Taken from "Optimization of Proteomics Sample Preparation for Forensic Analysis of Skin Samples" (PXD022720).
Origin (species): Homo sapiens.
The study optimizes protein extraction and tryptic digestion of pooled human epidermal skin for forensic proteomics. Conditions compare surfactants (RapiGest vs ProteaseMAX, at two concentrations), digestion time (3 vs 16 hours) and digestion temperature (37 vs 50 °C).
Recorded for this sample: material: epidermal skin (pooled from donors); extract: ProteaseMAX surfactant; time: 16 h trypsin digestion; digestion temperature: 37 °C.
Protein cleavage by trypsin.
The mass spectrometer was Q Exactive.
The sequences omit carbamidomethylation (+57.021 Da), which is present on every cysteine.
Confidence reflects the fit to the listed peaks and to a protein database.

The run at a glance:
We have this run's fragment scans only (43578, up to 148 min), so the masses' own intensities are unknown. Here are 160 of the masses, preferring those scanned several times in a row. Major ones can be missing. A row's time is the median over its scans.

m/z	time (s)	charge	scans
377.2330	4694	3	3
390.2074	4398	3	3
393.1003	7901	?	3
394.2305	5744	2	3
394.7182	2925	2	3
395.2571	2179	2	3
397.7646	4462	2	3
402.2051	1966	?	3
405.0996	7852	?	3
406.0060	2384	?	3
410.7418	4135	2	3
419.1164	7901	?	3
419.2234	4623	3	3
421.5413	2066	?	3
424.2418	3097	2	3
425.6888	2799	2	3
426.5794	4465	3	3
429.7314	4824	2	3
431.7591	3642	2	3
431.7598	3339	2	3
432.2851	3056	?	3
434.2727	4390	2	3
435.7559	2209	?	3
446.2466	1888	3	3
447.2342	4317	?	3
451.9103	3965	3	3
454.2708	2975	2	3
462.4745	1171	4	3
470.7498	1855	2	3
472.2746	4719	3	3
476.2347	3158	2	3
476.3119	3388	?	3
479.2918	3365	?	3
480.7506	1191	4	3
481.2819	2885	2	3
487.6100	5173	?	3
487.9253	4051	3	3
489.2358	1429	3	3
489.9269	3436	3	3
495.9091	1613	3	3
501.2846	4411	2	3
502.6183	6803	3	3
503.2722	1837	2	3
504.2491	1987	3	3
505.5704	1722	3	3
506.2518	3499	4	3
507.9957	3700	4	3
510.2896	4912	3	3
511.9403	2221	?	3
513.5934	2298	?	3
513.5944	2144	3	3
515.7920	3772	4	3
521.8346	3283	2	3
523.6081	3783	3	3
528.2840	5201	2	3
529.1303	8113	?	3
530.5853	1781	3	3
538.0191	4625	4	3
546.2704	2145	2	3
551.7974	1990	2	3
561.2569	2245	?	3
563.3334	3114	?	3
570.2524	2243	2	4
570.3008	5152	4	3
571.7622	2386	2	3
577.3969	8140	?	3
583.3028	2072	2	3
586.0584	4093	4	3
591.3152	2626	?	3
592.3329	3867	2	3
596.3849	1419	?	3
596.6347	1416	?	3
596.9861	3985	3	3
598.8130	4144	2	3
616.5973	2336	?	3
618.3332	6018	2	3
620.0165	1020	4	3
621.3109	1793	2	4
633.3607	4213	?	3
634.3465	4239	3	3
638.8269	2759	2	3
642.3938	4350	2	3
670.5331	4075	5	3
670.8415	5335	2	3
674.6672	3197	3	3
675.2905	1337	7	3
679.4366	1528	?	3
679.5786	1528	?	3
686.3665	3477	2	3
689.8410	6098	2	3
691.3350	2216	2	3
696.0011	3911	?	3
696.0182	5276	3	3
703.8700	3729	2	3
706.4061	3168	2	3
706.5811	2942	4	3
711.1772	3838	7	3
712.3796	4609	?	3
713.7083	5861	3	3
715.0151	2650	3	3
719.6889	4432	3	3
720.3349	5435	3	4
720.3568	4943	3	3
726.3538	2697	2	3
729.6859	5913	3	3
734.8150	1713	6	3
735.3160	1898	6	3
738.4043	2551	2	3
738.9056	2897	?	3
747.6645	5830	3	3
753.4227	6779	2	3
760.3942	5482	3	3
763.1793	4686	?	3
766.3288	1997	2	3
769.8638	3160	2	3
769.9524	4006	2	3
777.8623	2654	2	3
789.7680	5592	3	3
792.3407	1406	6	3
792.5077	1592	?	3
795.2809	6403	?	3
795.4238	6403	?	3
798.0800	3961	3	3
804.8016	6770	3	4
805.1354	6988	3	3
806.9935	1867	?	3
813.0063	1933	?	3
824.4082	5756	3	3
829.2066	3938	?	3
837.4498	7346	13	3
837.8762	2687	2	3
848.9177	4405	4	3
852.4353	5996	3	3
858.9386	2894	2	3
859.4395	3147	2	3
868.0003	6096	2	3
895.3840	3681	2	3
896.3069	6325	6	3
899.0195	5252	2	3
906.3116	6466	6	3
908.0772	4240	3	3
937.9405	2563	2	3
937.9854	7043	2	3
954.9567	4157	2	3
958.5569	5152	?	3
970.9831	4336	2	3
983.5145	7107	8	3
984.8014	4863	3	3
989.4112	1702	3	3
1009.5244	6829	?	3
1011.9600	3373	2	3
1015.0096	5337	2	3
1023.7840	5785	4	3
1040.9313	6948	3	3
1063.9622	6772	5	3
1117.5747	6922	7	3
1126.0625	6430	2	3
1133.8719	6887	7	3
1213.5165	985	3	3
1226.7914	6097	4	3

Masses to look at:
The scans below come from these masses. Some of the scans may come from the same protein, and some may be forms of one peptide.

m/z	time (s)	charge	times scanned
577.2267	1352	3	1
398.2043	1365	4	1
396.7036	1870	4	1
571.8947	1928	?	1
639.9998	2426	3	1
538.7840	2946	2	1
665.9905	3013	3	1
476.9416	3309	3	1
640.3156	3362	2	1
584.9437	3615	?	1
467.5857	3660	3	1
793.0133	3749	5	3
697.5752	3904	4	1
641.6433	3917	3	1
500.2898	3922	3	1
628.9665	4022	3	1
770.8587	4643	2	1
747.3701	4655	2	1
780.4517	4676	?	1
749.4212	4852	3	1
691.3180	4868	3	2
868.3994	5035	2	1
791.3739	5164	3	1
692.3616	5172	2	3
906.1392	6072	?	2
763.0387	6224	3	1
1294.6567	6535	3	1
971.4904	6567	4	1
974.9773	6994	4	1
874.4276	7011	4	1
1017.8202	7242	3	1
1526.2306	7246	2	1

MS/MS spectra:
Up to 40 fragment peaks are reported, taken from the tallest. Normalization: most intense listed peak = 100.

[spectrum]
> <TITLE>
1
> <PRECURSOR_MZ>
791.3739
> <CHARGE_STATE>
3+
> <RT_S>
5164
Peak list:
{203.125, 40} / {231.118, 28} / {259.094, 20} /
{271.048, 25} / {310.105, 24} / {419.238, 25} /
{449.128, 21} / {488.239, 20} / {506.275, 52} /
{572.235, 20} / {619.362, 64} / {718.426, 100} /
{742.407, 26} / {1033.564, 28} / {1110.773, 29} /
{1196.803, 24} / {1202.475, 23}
Proposed sequence: MVAWSSSENMSEESVVLSFPR 90%
From: Serpin B12 (SERPINB12, Q96P63)
Fragment matches: 419.238 y3, 506.275 y4, 619.362 y5, 718.426 y6, 1033.564 y9, 231.118 b2, 488.239 b4, 203.125 a2, 259.094 int(EE)

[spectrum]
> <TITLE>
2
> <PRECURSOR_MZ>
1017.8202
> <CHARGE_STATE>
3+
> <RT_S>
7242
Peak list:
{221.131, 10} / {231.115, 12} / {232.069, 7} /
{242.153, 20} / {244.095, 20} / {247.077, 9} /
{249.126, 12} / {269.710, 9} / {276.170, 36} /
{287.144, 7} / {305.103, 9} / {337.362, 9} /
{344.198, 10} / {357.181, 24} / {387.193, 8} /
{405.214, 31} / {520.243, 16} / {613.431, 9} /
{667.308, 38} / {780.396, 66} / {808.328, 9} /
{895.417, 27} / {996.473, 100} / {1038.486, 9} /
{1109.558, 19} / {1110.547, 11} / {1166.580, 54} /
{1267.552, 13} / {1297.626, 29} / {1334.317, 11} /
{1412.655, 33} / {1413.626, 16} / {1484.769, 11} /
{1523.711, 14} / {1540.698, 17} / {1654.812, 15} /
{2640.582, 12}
Proposed sequence: FTLEDSYDLNSILQDMGITDIFDETR 99%
From: Serpin B12 (SERPINB12, Q96P63)
Fragment matches: 276.170 y2, 405.214 y3, 520.243 y4, 667.308 y5, 780.396 y6, 895.417 y7, 996.473 y8, 1109.558 y9, 1166.580 y10, 1297.626 y11, 1412.655 y12, 1540.698 y13, 249.126 b2, 231.115 b2-18, 344.198 b3-18, 1267.552 b11-18, 221.131 a2, 242.153 int(LQ), 244.095 int(QD), 247.077 int(DM), 357.181 int(LQD), 387.193 int(GITD)

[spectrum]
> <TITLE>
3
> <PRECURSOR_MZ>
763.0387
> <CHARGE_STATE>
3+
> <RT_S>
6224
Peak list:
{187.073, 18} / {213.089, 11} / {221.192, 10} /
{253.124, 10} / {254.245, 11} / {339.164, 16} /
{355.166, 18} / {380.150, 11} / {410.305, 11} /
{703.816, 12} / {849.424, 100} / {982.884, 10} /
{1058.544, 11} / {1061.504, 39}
Proposed sequence: DAVSVVDTYLYPDPEDVFSR 60%
From: Deoxyribonuclease-1-like 2 (DNASE1L2, Q92874), if the peptide is right
Fragment matches: 849.424 y7, 1061.504 y9, 187.073 b2, 355.166 b4-18, 213.089 int(PD)

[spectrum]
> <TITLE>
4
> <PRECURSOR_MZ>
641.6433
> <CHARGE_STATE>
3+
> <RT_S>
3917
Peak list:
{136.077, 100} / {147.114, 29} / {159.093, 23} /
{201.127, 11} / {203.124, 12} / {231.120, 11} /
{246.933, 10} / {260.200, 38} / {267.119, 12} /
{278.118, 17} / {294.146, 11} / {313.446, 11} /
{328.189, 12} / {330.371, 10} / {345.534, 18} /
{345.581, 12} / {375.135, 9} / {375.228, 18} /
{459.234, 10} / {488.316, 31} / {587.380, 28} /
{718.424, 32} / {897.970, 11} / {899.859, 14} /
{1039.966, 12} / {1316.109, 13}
Proposed sequence: YNSGTYNNQYMVLDLK 90%
From: Phospholipase B-like 1 (PLBD1, Q6P4A8)
Fragment matches: 147.114 y1, 260.200 y2, 375.228 y3, 488.316 y4, 587.380 y5, 718.424 y6, 278.118 b2, 203.124 int(MV-28), 231.120 int(MV), 328.189 int(VLD), 459.234 int(MVLD), 136.077 Imm-Y

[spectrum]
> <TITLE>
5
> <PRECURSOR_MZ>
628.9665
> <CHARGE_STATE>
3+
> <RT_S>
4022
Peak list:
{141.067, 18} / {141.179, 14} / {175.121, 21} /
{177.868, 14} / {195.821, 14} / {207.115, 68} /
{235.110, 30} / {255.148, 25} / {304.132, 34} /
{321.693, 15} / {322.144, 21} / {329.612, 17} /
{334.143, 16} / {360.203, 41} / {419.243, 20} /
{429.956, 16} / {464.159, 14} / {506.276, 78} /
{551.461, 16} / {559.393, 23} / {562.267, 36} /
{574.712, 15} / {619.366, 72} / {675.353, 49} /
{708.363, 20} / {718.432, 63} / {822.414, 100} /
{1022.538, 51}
Relative to scan 1, this peptide measures about 487.22 Da lighter. Shared peaks include that scan's y3, y4, y5 and y6.
Proposed sequence: SSSENMSEESVVLSFPR 90%
From: Serpin B12 (SERPINB12, Q96P63)
Fragment matches: 175.121 y1, 419.243 y3, 506.276 y4, 619.366 y5, 718.432 y6, 255.148 y2-17

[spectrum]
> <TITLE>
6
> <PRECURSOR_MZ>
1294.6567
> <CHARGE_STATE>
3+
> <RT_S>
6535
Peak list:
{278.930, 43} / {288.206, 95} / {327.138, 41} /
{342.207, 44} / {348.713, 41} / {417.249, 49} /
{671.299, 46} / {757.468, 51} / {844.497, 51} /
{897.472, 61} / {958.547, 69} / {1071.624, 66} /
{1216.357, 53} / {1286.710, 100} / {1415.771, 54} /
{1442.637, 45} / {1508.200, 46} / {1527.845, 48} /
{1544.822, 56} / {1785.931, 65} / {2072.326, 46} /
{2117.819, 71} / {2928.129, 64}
Proposed sequence: ILDVNDNIPYMEQSSYTIEIQENTLNSNLLEIR 90%
From: Desmoglein-1 (DSG1, Q02413)
Fragment matches: 288.206 y2, 417.249 y3, 757.468 y6, 844.497 y7, 958.547 y8, 1071.624 y9, 1286.710 y11, 1415.771 y12, 1785.931 y15, 342.207 b3, 897.472 b8

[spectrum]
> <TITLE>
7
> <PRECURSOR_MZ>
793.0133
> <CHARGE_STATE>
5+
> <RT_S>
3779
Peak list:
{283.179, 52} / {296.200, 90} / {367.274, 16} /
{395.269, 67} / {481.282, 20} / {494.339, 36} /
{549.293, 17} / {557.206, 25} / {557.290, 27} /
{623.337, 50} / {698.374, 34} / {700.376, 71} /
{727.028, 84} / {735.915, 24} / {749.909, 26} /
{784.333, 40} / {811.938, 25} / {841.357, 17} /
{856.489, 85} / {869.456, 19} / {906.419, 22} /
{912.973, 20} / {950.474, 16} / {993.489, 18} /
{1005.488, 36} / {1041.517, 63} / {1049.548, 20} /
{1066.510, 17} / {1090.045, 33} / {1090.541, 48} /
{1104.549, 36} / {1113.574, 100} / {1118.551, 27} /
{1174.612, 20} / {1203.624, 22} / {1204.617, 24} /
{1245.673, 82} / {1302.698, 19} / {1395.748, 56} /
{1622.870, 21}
Proposed sequence: PVVVVVDQHGSGAPGVVQGPPCSNGGLPGKPCPPITSVDK isolated at M+1 90%
Fragment matches: 549.293 y5, 856.489 y8, 1113.574 y10, 557.290 y10^2+, 1395.748 y13, 698.374 y13^2+, 1622.870 y16, 811.938 y16^2+, 296.200 b3, 395.269 b4, 494.339 b5, 1245.673 b13, 623.337 b13^2+, 700.376 b15^2+, 749.909 b16^2+, 367.274 a4, 283.179 int(PGK), 481.282 int(PGVVQ)

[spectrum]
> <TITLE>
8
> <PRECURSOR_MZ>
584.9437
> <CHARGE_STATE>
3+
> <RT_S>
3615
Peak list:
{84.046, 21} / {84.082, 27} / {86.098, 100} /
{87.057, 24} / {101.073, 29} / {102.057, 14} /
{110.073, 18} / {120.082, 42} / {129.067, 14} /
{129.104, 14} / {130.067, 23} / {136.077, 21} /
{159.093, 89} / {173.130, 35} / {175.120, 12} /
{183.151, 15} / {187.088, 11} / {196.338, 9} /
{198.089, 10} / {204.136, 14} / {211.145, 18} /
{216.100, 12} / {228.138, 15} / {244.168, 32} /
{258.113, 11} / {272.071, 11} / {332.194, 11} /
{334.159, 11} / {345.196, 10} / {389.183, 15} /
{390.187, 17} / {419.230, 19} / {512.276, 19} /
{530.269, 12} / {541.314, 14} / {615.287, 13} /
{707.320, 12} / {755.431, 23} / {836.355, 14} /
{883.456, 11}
Proposed sequence: QEINFWVECQSQGK 90%
From: Serpin B12 (SERPINB12, Q96P63)
Fragment matches: 204.136 y2, 332.194 y3, 419.230 y4, 707.320 y6, 836.355 y7, 258.113 b2, 129.104 y1-18, 530.269 y5-17, 615.287 b5-17, 101.073 a1, 198.089 int(QS-18), 216.100 int(QS), 228.138 int(IN), 334.159 int(FW), 84.046 Imm-E-18, 84.082 Imm-K-17, 86.098 Imm-L/I, 87.057 Imm-N, 102.057 Imm-E, 120.082 Imm-F, 159.093 Imm-W

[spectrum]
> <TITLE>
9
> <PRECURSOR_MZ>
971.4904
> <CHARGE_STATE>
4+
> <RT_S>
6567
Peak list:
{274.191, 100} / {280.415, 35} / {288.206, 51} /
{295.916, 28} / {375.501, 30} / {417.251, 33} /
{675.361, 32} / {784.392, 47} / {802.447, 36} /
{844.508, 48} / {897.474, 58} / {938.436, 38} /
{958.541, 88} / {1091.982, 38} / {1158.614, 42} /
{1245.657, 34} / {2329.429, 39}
Proposed sequence: ILDVNDNIPYMEQSSYTIEIQEN[+0.9840]TLNSNLLEIR 25%; alternatively ILDVNDNIPYMEQSSYTIEIQ[+0.9840]ENTLNSNLLEIR 15%; alternatively ILDVNDNIPYMEQSSYTIEIQENTLNSNLLEIR isolated at M+1 10%; alternatively ILDVNDNIPYMEQ[+0.9840]SSYTIEIQENTLNSNLLEIR 5%
Either deamidation, or the instrument picked a heavier isotope.
From: Desmoglein-1 (DSG1, Q02413), if the peptide is right
Fragment matches (first sequence): 288.206 y2, 417.251 y3, 958.541 y8, 784.392 b7, 897.474 b8

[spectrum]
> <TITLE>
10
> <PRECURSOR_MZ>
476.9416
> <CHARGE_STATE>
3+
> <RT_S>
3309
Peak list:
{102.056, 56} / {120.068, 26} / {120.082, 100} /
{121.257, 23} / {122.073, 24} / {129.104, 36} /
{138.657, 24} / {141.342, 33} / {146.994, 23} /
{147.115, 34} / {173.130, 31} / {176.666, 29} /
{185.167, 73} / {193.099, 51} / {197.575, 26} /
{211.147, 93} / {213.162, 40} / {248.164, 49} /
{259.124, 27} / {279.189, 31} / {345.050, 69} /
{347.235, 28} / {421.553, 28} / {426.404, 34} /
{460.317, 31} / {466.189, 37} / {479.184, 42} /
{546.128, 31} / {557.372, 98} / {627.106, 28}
Proposed sequence: VLSNTEDLPLVTK 99%
From: Secreted Ly-6/uPAR domain-containing protein 2 (SLURP2, P0DP57) (or a close relative)
Fragment matches: 147.115 y1, 248.164 y2, 347.235 y3, 460.317 y4, 557.372 y5, 279.189 y5^2+, 213.162 b2, 129.104 y1-18, 185.167 a2, 102.056 Imm-E

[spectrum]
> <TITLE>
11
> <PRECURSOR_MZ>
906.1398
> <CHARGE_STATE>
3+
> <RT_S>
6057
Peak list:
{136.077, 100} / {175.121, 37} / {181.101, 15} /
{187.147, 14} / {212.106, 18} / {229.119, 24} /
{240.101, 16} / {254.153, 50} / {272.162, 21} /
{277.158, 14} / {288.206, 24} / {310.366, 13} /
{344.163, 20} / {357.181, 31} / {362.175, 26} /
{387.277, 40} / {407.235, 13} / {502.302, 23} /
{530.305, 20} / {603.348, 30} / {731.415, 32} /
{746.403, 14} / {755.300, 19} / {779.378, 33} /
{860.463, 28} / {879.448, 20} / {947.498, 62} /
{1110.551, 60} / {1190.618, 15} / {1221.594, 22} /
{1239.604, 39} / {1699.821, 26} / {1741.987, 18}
Proposed sequence: GTLYIVEQIPTYVEYSEQTDVLR 99%
From: Phospholipase B-like 1 (PLBD1, Q6P4A8)
Fragment matches: 175.121 y1, 288.206 y2, 387.277 y3, 502.302 y4, 603.348 y5, 731.415 y6, 860.463 y7, 947.498 y8, 1110.551 y9, 1239.604 y10, 1699.821 y14, 272.162 b3, 1221.594 y10-18, 254.153 b3-18, 530.305 b5-18, 229.119 int(VE), 277.158 int(LY), 344.163 int(PTY-18), 357.181 int(VEQ), 362.175 int(PTY), 136.077 Imm-Y

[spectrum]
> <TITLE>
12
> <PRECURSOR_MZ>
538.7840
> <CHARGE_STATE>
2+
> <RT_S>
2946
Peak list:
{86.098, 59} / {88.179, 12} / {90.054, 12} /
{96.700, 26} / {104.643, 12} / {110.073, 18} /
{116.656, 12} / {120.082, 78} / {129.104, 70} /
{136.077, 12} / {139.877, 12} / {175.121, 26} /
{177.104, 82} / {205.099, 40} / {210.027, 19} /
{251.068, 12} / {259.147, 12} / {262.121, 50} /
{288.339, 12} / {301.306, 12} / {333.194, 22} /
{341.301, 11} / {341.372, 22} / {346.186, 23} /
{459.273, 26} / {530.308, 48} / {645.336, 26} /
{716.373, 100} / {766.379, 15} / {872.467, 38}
Proposed sequence: GFGVADALGNR 99%
From: Dermokine (DMKN, Q6E0U4)
Fragment matches: 175.121 y1, 346.186 y3, 459.273 y4, 530.308 y5, 645.336 y6, 716.373 y7, 872.467 y9, 205.099 b2, 262.121 b3, 177.104 a2, 86.098 Imm-L/I, 120.082 Imm-F

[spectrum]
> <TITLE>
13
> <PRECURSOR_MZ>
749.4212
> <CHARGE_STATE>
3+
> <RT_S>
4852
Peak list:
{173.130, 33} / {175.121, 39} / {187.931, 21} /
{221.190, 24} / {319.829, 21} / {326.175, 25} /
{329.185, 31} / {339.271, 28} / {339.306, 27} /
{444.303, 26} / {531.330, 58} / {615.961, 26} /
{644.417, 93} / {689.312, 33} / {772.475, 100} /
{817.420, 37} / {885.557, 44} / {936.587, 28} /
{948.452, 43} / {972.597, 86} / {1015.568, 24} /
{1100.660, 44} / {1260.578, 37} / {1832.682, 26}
Proposed sequence: VVKPLDYEAMQSLQLSIGVR 90%
From: Desmoglein-1 (DSG1, Q02413)
Fragment matches: 175.121 y1, 444.303 y4, 531.330 y5, 644.417 y6, 772.475 y7, 885.557 y8, 972.597 y9, 1100.660 y10, 1015.568 b9, 326.175 int(PLD), 329.185 int(QSL)

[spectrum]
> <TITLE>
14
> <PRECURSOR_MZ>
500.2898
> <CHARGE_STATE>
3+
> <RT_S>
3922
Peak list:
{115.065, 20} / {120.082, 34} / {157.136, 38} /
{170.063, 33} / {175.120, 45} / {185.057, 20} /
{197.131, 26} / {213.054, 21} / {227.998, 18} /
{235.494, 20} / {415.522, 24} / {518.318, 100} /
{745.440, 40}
Proposed sequence: AISGPTVQGGLPVFR 60%
From: Phospholipase B-like 1 (PLBD1, Q6P4A8), if the peptide is right
Fragment matches: 175.120 y1, 518.318 y4, 745.440 y7, 157.136 a2, 120.082 Imm-F

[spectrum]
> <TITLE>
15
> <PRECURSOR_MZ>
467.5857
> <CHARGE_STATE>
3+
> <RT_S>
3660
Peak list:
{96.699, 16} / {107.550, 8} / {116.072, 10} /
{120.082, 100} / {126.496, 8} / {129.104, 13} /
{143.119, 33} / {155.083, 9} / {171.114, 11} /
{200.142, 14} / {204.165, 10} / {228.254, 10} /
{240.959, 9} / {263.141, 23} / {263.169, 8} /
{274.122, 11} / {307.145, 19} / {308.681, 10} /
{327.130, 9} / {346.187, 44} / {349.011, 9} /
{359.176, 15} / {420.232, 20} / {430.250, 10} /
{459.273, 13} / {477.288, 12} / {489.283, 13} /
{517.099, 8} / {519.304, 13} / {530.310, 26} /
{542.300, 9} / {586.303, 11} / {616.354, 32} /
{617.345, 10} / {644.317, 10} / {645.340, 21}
Relative to scan 12, this peptide measures about 324.18 Da heavier. The peaks in common include scan 12's y3, y4, y5 and y6. Moved by the same mass: scan 12's b3 to 586.303 (b6 here).
Proposed sequence: QVPGFGVADALGNR 90%
From: Dermokine (DMKN, Q6E0U4)
Fragment matches: 346.187 y3, 459.273 y4, 530.310 y5, 645.340 y6, 586.303 b6, 200.142 a2, 359.176 int(PGFG), 120.082 Imm-F

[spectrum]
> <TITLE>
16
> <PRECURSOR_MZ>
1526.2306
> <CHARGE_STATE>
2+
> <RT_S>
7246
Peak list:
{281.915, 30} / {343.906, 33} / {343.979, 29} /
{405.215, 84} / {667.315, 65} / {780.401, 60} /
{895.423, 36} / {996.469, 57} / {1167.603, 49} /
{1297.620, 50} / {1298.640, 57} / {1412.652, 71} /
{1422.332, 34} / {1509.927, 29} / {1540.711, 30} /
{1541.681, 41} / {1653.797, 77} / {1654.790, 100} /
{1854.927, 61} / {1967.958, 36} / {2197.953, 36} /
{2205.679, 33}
Same neutral mass as scan 2, at another charge and at about the same time. Recurring here: scan 2's y3, y5, y6, y7, y8, y11, y12 and y13.
Proposed sequence: FTLEDSYDLNSILQDMGITDIFDETR 90%
From: Serpin B12 (SERPINB12, Q96P63)
Fragment matches: 405.215 y3, 667.315 y5, 780.401 y6, 895.423 y7, 996.469 y8, 1297.620 y11, 1412.652 y12, 1540.711 y13, 1653.797 y14, 1967.958 y17, 1654.790 y14 isotope

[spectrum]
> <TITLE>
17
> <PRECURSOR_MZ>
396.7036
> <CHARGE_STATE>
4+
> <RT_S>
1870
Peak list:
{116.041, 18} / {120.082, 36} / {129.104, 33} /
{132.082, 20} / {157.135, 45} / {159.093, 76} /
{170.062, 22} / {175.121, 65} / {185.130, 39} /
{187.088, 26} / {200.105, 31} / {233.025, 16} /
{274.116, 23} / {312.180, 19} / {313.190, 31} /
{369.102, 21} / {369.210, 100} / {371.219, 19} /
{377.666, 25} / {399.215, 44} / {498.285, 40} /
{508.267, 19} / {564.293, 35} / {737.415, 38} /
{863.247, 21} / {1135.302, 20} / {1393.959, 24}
Proposed sequence: LAQENGWGVMVSHR 90%
From: Gamma-enolase (ENO2, P09104)
Fragment matches: 175.121 y1, 312.180 y2, 399.215 y3, 498.285 y4, 185.130 b2, 313.190 b3, 157.135 a2, 200.105 int(AQ), 159.093 Imm-W

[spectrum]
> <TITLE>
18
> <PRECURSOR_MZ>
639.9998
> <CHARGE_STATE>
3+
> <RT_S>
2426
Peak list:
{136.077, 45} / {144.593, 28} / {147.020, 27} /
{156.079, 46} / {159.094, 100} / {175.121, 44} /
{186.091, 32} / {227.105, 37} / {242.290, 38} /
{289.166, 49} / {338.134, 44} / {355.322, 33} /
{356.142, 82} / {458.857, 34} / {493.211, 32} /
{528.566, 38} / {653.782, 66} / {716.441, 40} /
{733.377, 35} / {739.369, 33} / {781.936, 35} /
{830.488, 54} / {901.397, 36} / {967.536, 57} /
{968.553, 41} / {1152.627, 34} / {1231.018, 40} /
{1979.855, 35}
Proposed sequence: SMHPELANAHNVIVTER 90%
From: Desmoglein-1 (DSG1, Q02413)
Fragment matches: 175.121 y1, 716.441 y6, 830.488 y7, 967.536 y8, 1152.627 y10, 781.936 y14^2+, 356.142 b3, 227.105 b4^2+, 338.134 b3-18

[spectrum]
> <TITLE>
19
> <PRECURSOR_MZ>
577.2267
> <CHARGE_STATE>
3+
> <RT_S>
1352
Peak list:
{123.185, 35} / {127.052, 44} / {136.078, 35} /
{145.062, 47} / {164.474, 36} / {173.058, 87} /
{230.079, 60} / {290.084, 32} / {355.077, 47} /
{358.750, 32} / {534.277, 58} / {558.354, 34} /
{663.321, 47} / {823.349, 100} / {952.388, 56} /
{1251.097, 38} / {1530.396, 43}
Proposed sequence: DGGADGM[+15.9949]SAECECNIK 90%
From: Desmoglein-1 (DSG1, Q02413)
Fragment matches: 534.277 y4, 663.321 y5, 823.349 y6, 952.388 y7, 173.058 b2, 230.079 b3, 145.062 a2, 290.084 int(EC)

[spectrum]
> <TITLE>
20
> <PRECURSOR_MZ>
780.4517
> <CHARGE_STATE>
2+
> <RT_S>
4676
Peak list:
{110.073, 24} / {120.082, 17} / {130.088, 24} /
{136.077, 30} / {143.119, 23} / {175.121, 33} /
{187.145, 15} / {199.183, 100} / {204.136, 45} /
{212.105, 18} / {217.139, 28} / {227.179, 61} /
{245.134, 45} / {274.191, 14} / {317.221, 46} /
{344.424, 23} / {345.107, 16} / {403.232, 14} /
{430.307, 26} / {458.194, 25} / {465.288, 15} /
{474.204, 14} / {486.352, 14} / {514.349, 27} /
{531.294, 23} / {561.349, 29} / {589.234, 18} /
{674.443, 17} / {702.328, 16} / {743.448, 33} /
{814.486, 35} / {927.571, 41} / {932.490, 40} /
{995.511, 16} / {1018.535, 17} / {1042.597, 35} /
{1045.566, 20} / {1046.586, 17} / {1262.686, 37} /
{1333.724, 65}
Proposed sequence: ILAGYDLALVQEVR 99%
From: Deoxyribonuclease-1-like 2 (DNASE1L2, Q92874)
Fragment matches: 175.121 y1, 274.191 y2, 403.232 y3, 531.294 y4, 743.448 y6, 814.486 y7, 927.571 y8, 1042.597 y9, 1262.686 y11, 1333.724 y12, 227.179 b2, 199.183 a2, 136.077 Imm-Y

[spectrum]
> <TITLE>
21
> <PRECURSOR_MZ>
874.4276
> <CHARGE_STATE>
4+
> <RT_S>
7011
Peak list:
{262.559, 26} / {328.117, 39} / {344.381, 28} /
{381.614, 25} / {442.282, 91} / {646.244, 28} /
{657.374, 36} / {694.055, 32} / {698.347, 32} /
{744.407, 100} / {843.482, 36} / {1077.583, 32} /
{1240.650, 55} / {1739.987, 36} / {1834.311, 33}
Proposed sequence: DPDLSAVSALMEQIN[+0.9840]SVSEHEYSFVSSQPLGR isolated at M+1 45%; alternatively DPDLSAVSALMEQINSVSEHEYSFVSSQPLGR isolated at M+2 30%; alternatively DPDLSAVSALMEQ[+0.9840]INSVSEHEYSFVSSQPLGR isolated at M+1 15%
Either deamidation, or the instrument picked a heavier isotope.
From: Deoxyribonuclease-1-like 2 (DNASE1L2, Q92874)
Fragment matches (first sequence): 442.282 y4, 657.374 y6, 744.407 y7, 843.482 y8, 1077.583 y10, 1240.650 y11, 328.117 b3, 698.347 b7

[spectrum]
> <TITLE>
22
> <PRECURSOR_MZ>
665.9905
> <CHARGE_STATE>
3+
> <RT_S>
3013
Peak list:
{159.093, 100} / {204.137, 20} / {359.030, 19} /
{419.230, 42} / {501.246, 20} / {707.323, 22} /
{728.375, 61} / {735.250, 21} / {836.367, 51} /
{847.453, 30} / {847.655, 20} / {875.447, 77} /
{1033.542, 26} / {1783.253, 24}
Relative to scan 8, this peptide measures about 243.14 Da heavier. Recurring here: scan 8's y2, y4, y6 and y7. Moved by the same mass: that scan's b2 to 501.246 (b4 here).
Proposed sequence: SRQEINFWVECQSQGK 90%
From: Serpin B12 (SERPINB12, Q96P63)
Fragment matches: 204.137 y2, 419.230 y4, 707.323 y6, 836.367 y7, 501.246 b4, 728.375 b6, 875.447 b7, 847.453 a7, 159.093 Imm-W

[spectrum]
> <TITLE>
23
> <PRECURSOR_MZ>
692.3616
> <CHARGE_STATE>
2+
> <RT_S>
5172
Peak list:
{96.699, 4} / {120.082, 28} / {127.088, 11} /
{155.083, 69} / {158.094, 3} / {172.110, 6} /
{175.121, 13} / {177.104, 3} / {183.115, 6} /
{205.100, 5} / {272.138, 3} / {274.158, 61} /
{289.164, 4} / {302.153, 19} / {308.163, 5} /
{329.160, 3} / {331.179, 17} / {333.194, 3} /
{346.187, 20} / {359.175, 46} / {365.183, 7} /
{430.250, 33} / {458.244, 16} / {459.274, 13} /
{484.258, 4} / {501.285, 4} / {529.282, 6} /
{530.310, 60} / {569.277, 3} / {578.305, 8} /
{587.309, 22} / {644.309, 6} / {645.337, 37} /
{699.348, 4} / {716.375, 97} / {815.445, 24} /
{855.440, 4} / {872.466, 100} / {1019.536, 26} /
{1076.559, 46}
Against scan 15, this peptide measures about 17.03 Da lighter. Shared peaks include scan 15's y3, y4, y5 and y6. Moved by the same mass: that scan's b6 to 569.277.
Proposed sequence: [-17.0265]-QVPGFGVADALGNR 99%
From: Dermokine (DMKN, Q6E0U4)
Fragment matches: 175.121 y1, 289.164 y2, 346.187 y3, 459.274 y4, 530.310 y5, 645.337 y6, 716.375 y7, 815.445 y8, 872.466 y9, 1019.536 y10, 1076.559 y11, 587.309 y12^2+, 308.163 b3, 365.183 b4, 569.277 b6, 158.094 y1-17, 272.138 y2-17, 329.160 y3-17, 699.348 y7-17, 855.440 y9-17, 578.305 y12-18^2+, 183.115 a2, 127.088 int(PG-28), 155.083 int(PG), 177.104 int(GF-28), 205.100 int(GF), 302.153 int(PGF), 359.175 int(PGFG), 458.244 int(PGFGV), 529.282 int(PGFGVA), 120.082 Imm-F

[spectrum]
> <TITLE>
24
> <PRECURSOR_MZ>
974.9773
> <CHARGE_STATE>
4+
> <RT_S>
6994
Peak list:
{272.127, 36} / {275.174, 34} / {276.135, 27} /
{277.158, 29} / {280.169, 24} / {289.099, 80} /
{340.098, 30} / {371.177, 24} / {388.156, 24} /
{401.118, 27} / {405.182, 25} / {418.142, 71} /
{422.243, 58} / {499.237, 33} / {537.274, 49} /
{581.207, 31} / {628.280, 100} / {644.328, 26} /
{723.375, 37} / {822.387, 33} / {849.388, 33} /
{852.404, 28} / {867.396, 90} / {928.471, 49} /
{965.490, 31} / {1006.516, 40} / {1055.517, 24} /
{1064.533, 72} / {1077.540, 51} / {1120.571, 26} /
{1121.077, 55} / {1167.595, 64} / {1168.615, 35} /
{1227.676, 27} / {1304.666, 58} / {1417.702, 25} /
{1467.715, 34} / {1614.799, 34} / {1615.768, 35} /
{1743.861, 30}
Proposed sequence: LYGEQEFPICQEYLDGVIQFYHTTIESVDFQK 99%
From: Serpin B12 (SERPINB12, Q96P63)
Fragment matches: 275.174 y2, 422.243 y3, 537.274 y4, 723.375 y6, 852.404 y7, 965.490 y8, 1167.595 y10, 1304.666 y11, 1467.715 y12, 1614.799 y13, 928.471 y15^2+, 1006.516 y17^2+, 1120.571 y19^2+, 277.158 b2, 867.396 b7, 1077.540 b9, 644.328 y11-17^2+, 1055.517 y18-17^2+, 849.388 b7-18, 272.127 int(DGV), 276.135 int(QF), 289.099 int(CQ), 371.177 int(PIC), 405.182 int(QEF), 418.142 int(CQE), 499.237 int(PICQ), 581.207 int(CQEY), 628.280 int(PICQE), 1121.077 y19^2+ isotope

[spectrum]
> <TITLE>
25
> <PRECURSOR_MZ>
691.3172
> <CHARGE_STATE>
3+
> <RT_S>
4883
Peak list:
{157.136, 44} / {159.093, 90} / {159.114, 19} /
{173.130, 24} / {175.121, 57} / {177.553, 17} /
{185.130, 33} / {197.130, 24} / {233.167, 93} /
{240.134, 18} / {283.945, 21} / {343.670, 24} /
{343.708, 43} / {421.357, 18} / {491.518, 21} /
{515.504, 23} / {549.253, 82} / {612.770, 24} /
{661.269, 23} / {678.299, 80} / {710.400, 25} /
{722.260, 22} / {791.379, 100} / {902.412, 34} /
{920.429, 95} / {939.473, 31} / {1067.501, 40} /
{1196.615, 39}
Proposed sequence: FISGNEGNWFEIEMNER 90%
From: Desmoglein-1 (DSG1, Q02413)
Fragment matches: 175.121 y1, 549.253 y4, 678.299 y5, 791.379 y6, 920.429 y7, 1067.501 y8, 661.269 y5-17, 902.412 y7-18, 233.167 a2, 159.093 Imm-W

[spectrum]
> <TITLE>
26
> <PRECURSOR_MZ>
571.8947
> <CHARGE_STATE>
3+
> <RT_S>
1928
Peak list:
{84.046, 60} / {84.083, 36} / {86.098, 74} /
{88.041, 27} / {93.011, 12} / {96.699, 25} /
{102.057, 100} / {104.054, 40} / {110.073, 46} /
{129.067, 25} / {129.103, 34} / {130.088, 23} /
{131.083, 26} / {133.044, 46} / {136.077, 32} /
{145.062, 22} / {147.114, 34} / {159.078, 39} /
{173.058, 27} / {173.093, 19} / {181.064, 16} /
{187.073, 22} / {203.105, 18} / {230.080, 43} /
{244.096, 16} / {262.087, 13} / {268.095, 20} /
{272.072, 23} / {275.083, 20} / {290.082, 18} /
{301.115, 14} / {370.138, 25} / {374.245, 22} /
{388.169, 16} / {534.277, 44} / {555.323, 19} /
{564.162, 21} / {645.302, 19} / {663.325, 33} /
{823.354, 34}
Compared with scan 19, this peptide measures about 16.00 Da lighter. The peaks in common include scan 19's b2, b3, y4, y5 and y6.
Proposed sequence: DGGADGMSAECECNIK 99%
From: Desmoglein-1 (DSG1, Q02413)
Fragment matches: 147.114 y1, 374.245 y3, 534.277 y4, 663.325 y5, 823.354 y6, 173.058 b2, 230.080 b3, 301.115 b4, 129.103 y1-18, 130.088 y1-17, 88.041 a1, 145.062 a2, 244.096 int(GAD), 388.169 int(CNI), 564.162 int(CECN), 84.046 Imm-E-18, 84.083 Imm-K-17, 86.098 Imm-L/I, 102.057 Imm-E, 104.054 Imm-M, 133.044 Imm-C(cam)

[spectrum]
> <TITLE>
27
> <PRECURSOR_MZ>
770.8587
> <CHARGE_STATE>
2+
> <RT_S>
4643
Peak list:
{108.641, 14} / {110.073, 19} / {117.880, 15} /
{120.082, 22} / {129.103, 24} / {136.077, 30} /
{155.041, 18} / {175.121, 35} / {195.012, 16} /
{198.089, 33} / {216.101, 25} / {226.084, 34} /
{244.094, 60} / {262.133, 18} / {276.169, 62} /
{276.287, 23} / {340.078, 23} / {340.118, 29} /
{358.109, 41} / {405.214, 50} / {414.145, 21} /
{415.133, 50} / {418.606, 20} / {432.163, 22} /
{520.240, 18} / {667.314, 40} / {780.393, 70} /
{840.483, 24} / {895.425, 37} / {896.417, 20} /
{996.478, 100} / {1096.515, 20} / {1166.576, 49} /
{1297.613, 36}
Relative to scan 2, the neutral mass is about 1510.74 Da lighter. Shared peaks include scan 2's y3, y4, y5, y6, y7, y8, y10 and y11.
Proposed sequence: QDMGITDIFDETR 99%
From: Serpin B12 (SERPINB12, Q96P63)
Fragment matches: 175.121 y1, 276.169 y2, 405.214 y3, 520.240 y4, 667.314 y5, 780.393 y6, 895.425 y7, 996.478 y8, 1166.576 y10, 1297.613 y11, 244.094 b2, 432.163 b4, 226.084 b2-18, 358.109 b3-17, 414.145 b4-18, 415.133 b4-17, 216.101 a2, 120.082 Imm-F

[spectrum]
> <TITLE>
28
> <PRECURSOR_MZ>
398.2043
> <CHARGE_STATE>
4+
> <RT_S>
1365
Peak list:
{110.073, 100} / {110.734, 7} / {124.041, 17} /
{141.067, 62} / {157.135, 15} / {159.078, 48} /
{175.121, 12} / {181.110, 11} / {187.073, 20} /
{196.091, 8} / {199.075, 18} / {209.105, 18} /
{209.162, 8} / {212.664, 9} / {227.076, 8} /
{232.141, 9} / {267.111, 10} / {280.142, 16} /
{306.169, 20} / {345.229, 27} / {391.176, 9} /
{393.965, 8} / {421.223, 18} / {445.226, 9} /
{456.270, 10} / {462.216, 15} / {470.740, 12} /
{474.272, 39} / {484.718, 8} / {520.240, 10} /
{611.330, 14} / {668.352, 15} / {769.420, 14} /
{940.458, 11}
Proposed sequence: GEAAHALGNTGHEIGR 99%
From: Dermokine (DMKN, Q6E0U4)
Fragment matches: 175.121 y1, 232.141 y2, 345.229 y3, 474.272 y4, 611.330 y5, 306.169 y5^2+, 668.352 y6, 940.458 y9, 470.740 y9^2+, 421.223 y12^3+, 187.073 b2, 456.270 y4-18, 462.216 y9-17^2+, 159.078 a2, 181.110 int(AH-28), 209.105 int(AH), 267.111 int(HE), 280.142 int(AAH), 110.073 Imm-H

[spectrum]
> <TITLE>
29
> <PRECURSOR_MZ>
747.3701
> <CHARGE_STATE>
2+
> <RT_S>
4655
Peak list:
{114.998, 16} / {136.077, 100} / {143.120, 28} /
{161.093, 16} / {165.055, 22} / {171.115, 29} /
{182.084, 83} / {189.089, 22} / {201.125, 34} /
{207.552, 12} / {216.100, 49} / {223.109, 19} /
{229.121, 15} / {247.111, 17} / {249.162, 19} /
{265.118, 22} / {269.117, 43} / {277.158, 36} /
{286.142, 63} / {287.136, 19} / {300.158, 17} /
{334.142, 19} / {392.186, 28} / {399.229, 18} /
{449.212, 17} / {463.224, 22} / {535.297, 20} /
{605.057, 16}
Proposed sequence: VADIYLASQYTSY 85%
From: Phospholipase B-like 1 (PLBD1, Q6P4A8)
Fragment matches: 182.084 y1, 269.117 y2, 171.115 b2, 286.142 b3, 399.229 b4, 143.120 a2, 161.093 int(TS-28), 189.089 int(TS), 201.125 int(DI-28), 216.100 int(SQ), 229.121 int(DI), 249.162 int(IY-28), 277.158 int(IY), 300.158 int(ADI), 392.186 int(DIY), 463.224 int(ADIY), 136.077 Imm-Y

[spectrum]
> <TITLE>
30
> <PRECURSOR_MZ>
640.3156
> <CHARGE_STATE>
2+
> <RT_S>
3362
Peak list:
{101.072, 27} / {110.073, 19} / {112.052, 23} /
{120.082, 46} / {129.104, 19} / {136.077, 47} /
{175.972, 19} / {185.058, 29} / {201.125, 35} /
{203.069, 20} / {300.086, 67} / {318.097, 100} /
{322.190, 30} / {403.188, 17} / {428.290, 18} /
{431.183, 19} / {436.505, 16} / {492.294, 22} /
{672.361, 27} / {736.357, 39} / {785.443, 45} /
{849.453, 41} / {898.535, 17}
Proposed sequence: DSDIIEDVM[+15.9949]VK 99%
From: Endonuclease domain-containing 1 protein (ENDOD1, O94919)
Fragment matches: 492.294 y4, 736.357 y6, 849.453 y7, 203.069 b2, 318.097 b3, 431.183 b4, 129.104 y1-18, 428.290 y4-64, 672.361 y6-64, 898.535 y8-64, 185.058 b2-18, 300.086 b3-18, 403.188 a4

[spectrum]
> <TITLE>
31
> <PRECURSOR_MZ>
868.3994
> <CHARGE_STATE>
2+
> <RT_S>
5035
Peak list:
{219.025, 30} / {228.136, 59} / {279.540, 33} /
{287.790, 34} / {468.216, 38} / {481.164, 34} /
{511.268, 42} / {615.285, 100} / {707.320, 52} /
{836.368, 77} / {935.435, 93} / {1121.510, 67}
Relative to scan 22, this peptide measures about 260.17 Da lighter. The peaks in common include that scan's y6 and y7. Shifted by that mass: that scan's b6 to 468.216 (b4 here), b7 to 615.285 (b5 here).
Proposed sequence: [-17.0265]-QEINFWVECQSQGK 90%
From: Serpin B12 (SERPINB12, Q96P63)
Fragment matches: 707.320 y6, 836.368 y7, 935.435 y8, 1121.510 y9, 468.216 b4, 615.285 b5, 228.136 int(IN)

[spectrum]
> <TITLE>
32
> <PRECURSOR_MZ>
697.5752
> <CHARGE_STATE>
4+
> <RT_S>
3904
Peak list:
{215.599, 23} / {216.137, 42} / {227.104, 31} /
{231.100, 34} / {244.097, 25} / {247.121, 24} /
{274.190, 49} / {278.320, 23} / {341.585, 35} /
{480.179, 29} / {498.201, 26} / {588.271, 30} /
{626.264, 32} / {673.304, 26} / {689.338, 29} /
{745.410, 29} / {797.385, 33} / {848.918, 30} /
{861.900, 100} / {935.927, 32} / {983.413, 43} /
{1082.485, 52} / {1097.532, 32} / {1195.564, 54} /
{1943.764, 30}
Proposed sequence: SDSAHQIDEVLHFNEFSQNESKEP 90%
From: Serpin B12 (SERPINB12, Q96P63)
Fragment matches: 498.201 b5, 626.264 b6, 983.413 b9, 1082.485 b10, 1195.564 b11, 797.385 b14^2+, 861.900 b15^2+, 227.104 y2-18, 480.179 b5-18, 216.137 int(SK), 244.097 int(NE)

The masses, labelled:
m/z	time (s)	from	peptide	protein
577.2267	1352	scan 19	DGGADGM[+15.9949]SAECECNIK	DSG1
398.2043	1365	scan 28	GEAAHALGNTGHEIGR	DMKN
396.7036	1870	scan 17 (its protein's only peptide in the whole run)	LAQENGWGVMVSHR	ENO2 (rests on one peptide)
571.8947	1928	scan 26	DGGADGMSAECECNIK	DSG1
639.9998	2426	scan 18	SMHPELANAHNVIVTER	DSG1
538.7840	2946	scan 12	GFGVADALGNR	DMKN
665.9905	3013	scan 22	SRQEINFWVECQSQGK	SERPINB12
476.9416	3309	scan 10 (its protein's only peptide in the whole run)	VLSNTEDLPLVTK	SLURP2 (or a close relative) (rests on one peptide)
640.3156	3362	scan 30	DSDIIEDVM[+15.9949]VK	ENDOD1
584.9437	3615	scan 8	QEINFWVECQSQGK	SERPINB12
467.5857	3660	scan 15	QVPGFGVADALGNR	DMKN
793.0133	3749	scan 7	PVVVVVDQHGSGAPGVVQGPPCSNGGLPGKPCPPITSVDK isolated at M+1	-
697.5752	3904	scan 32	SDSAHQIDEVLHFNEFSQNESKEP	SERPINB12
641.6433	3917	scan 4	YNSGTYNNQYMVLDLK	PLBD1
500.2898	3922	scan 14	AISGPTVQGGLPVFR (uncertain)	PLBD1, if the peptide is right
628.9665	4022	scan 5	SSSENMSEESVVLSFPR	SERPINB12
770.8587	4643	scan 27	QDMGITDIFDETR	SERPINB12
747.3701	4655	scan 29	VADIYLASQYTSY	PLBD1
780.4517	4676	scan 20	ILAGYDLALVQEVR	DNASE1L2
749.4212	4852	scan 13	VVKPLDYEAMQSLQLSIGVR	DSG1
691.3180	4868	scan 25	FISGNEGNWFEIEMNER	DSG1
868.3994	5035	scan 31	[-17.0265]-QEINFWVECQSQGK	SERPINB12
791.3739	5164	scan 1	MVAWSSSENMSEESVVLSFPR	SERPINB12
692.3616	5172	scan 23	[-17.0265]-QVPGFGVADALGNR	DMKN
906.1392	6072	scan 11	GTLYIVEQIPTYVEYSEQTDVLR	PLBD1
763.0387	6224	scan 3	DAVSVVDTYLYPDPEDVFSR (uncertain)	DNASE1L2, if the peptide is right
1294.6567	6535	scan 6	ILDVNDNIPYMEQSSYTIEIQENTLNSNLLEIR	DSG1
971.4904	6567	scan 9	ILDVNDNIPYMEQSSYTIEIQEN[+0.9840]TLNSNLLEIR (only a guess)	DSG1, if the peptide is right
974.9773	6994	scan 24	LYGEQEFPICQEYLDGVIQFYHTTIESVDFQK	SERPINB12
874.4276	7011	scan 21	DPDLSAVSALMEQIN[+0.9840]SVSEHEYSFVSSQPLGR isolated at M+1 (uncertain)	DNASE1L2
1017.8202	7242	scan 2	FTLEDSYDLNSILQDMGITDIFDETR	SERPINB12
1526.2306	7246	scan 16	FTLEDSYDLNSILQDMGITDIFDETR	SERPINB12

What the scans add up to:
- Scans 1, 2, 5, 8, 16, 22, 24, 27, 31 and 32: 8 peptides of Serpin B12 (SERPINB12, Q96P63). These scans cover residues 48-71, 118-149, 154-169 and 281-327 of its 405 residues.
- Scans 4, 11 and 29: 3 peptides of Phospholipase B-like 1 (PLBD1, Q6P4A8). These scans cover residues 346-361, 372-394 and 494-506 of its 553 residues. Scan 14 may belong here too.
- Scans 6, 13, 18, 19, 25 and 26: 5 peptides of Desmoglein-1 (DSG1, Q02413). These scans cover residues 243-291, 309-325, 333-352 and 938-954 of its 1049 residues. Scan 9 may belong here too.
- Scans 12, 15, 23 and 28: 3 peptides of Dermokine (DMKN, Q6E0U4). These scans cover residues 85-98 and 100-115 of its 476 residues.
- Scans 20 and 21: 2 peptides of Deoxyribonuclease-1-like 2 (DNASE1L2, Q92874). These scans cover residues 49-94 of its 299 residues. Scan 3 may belong here too.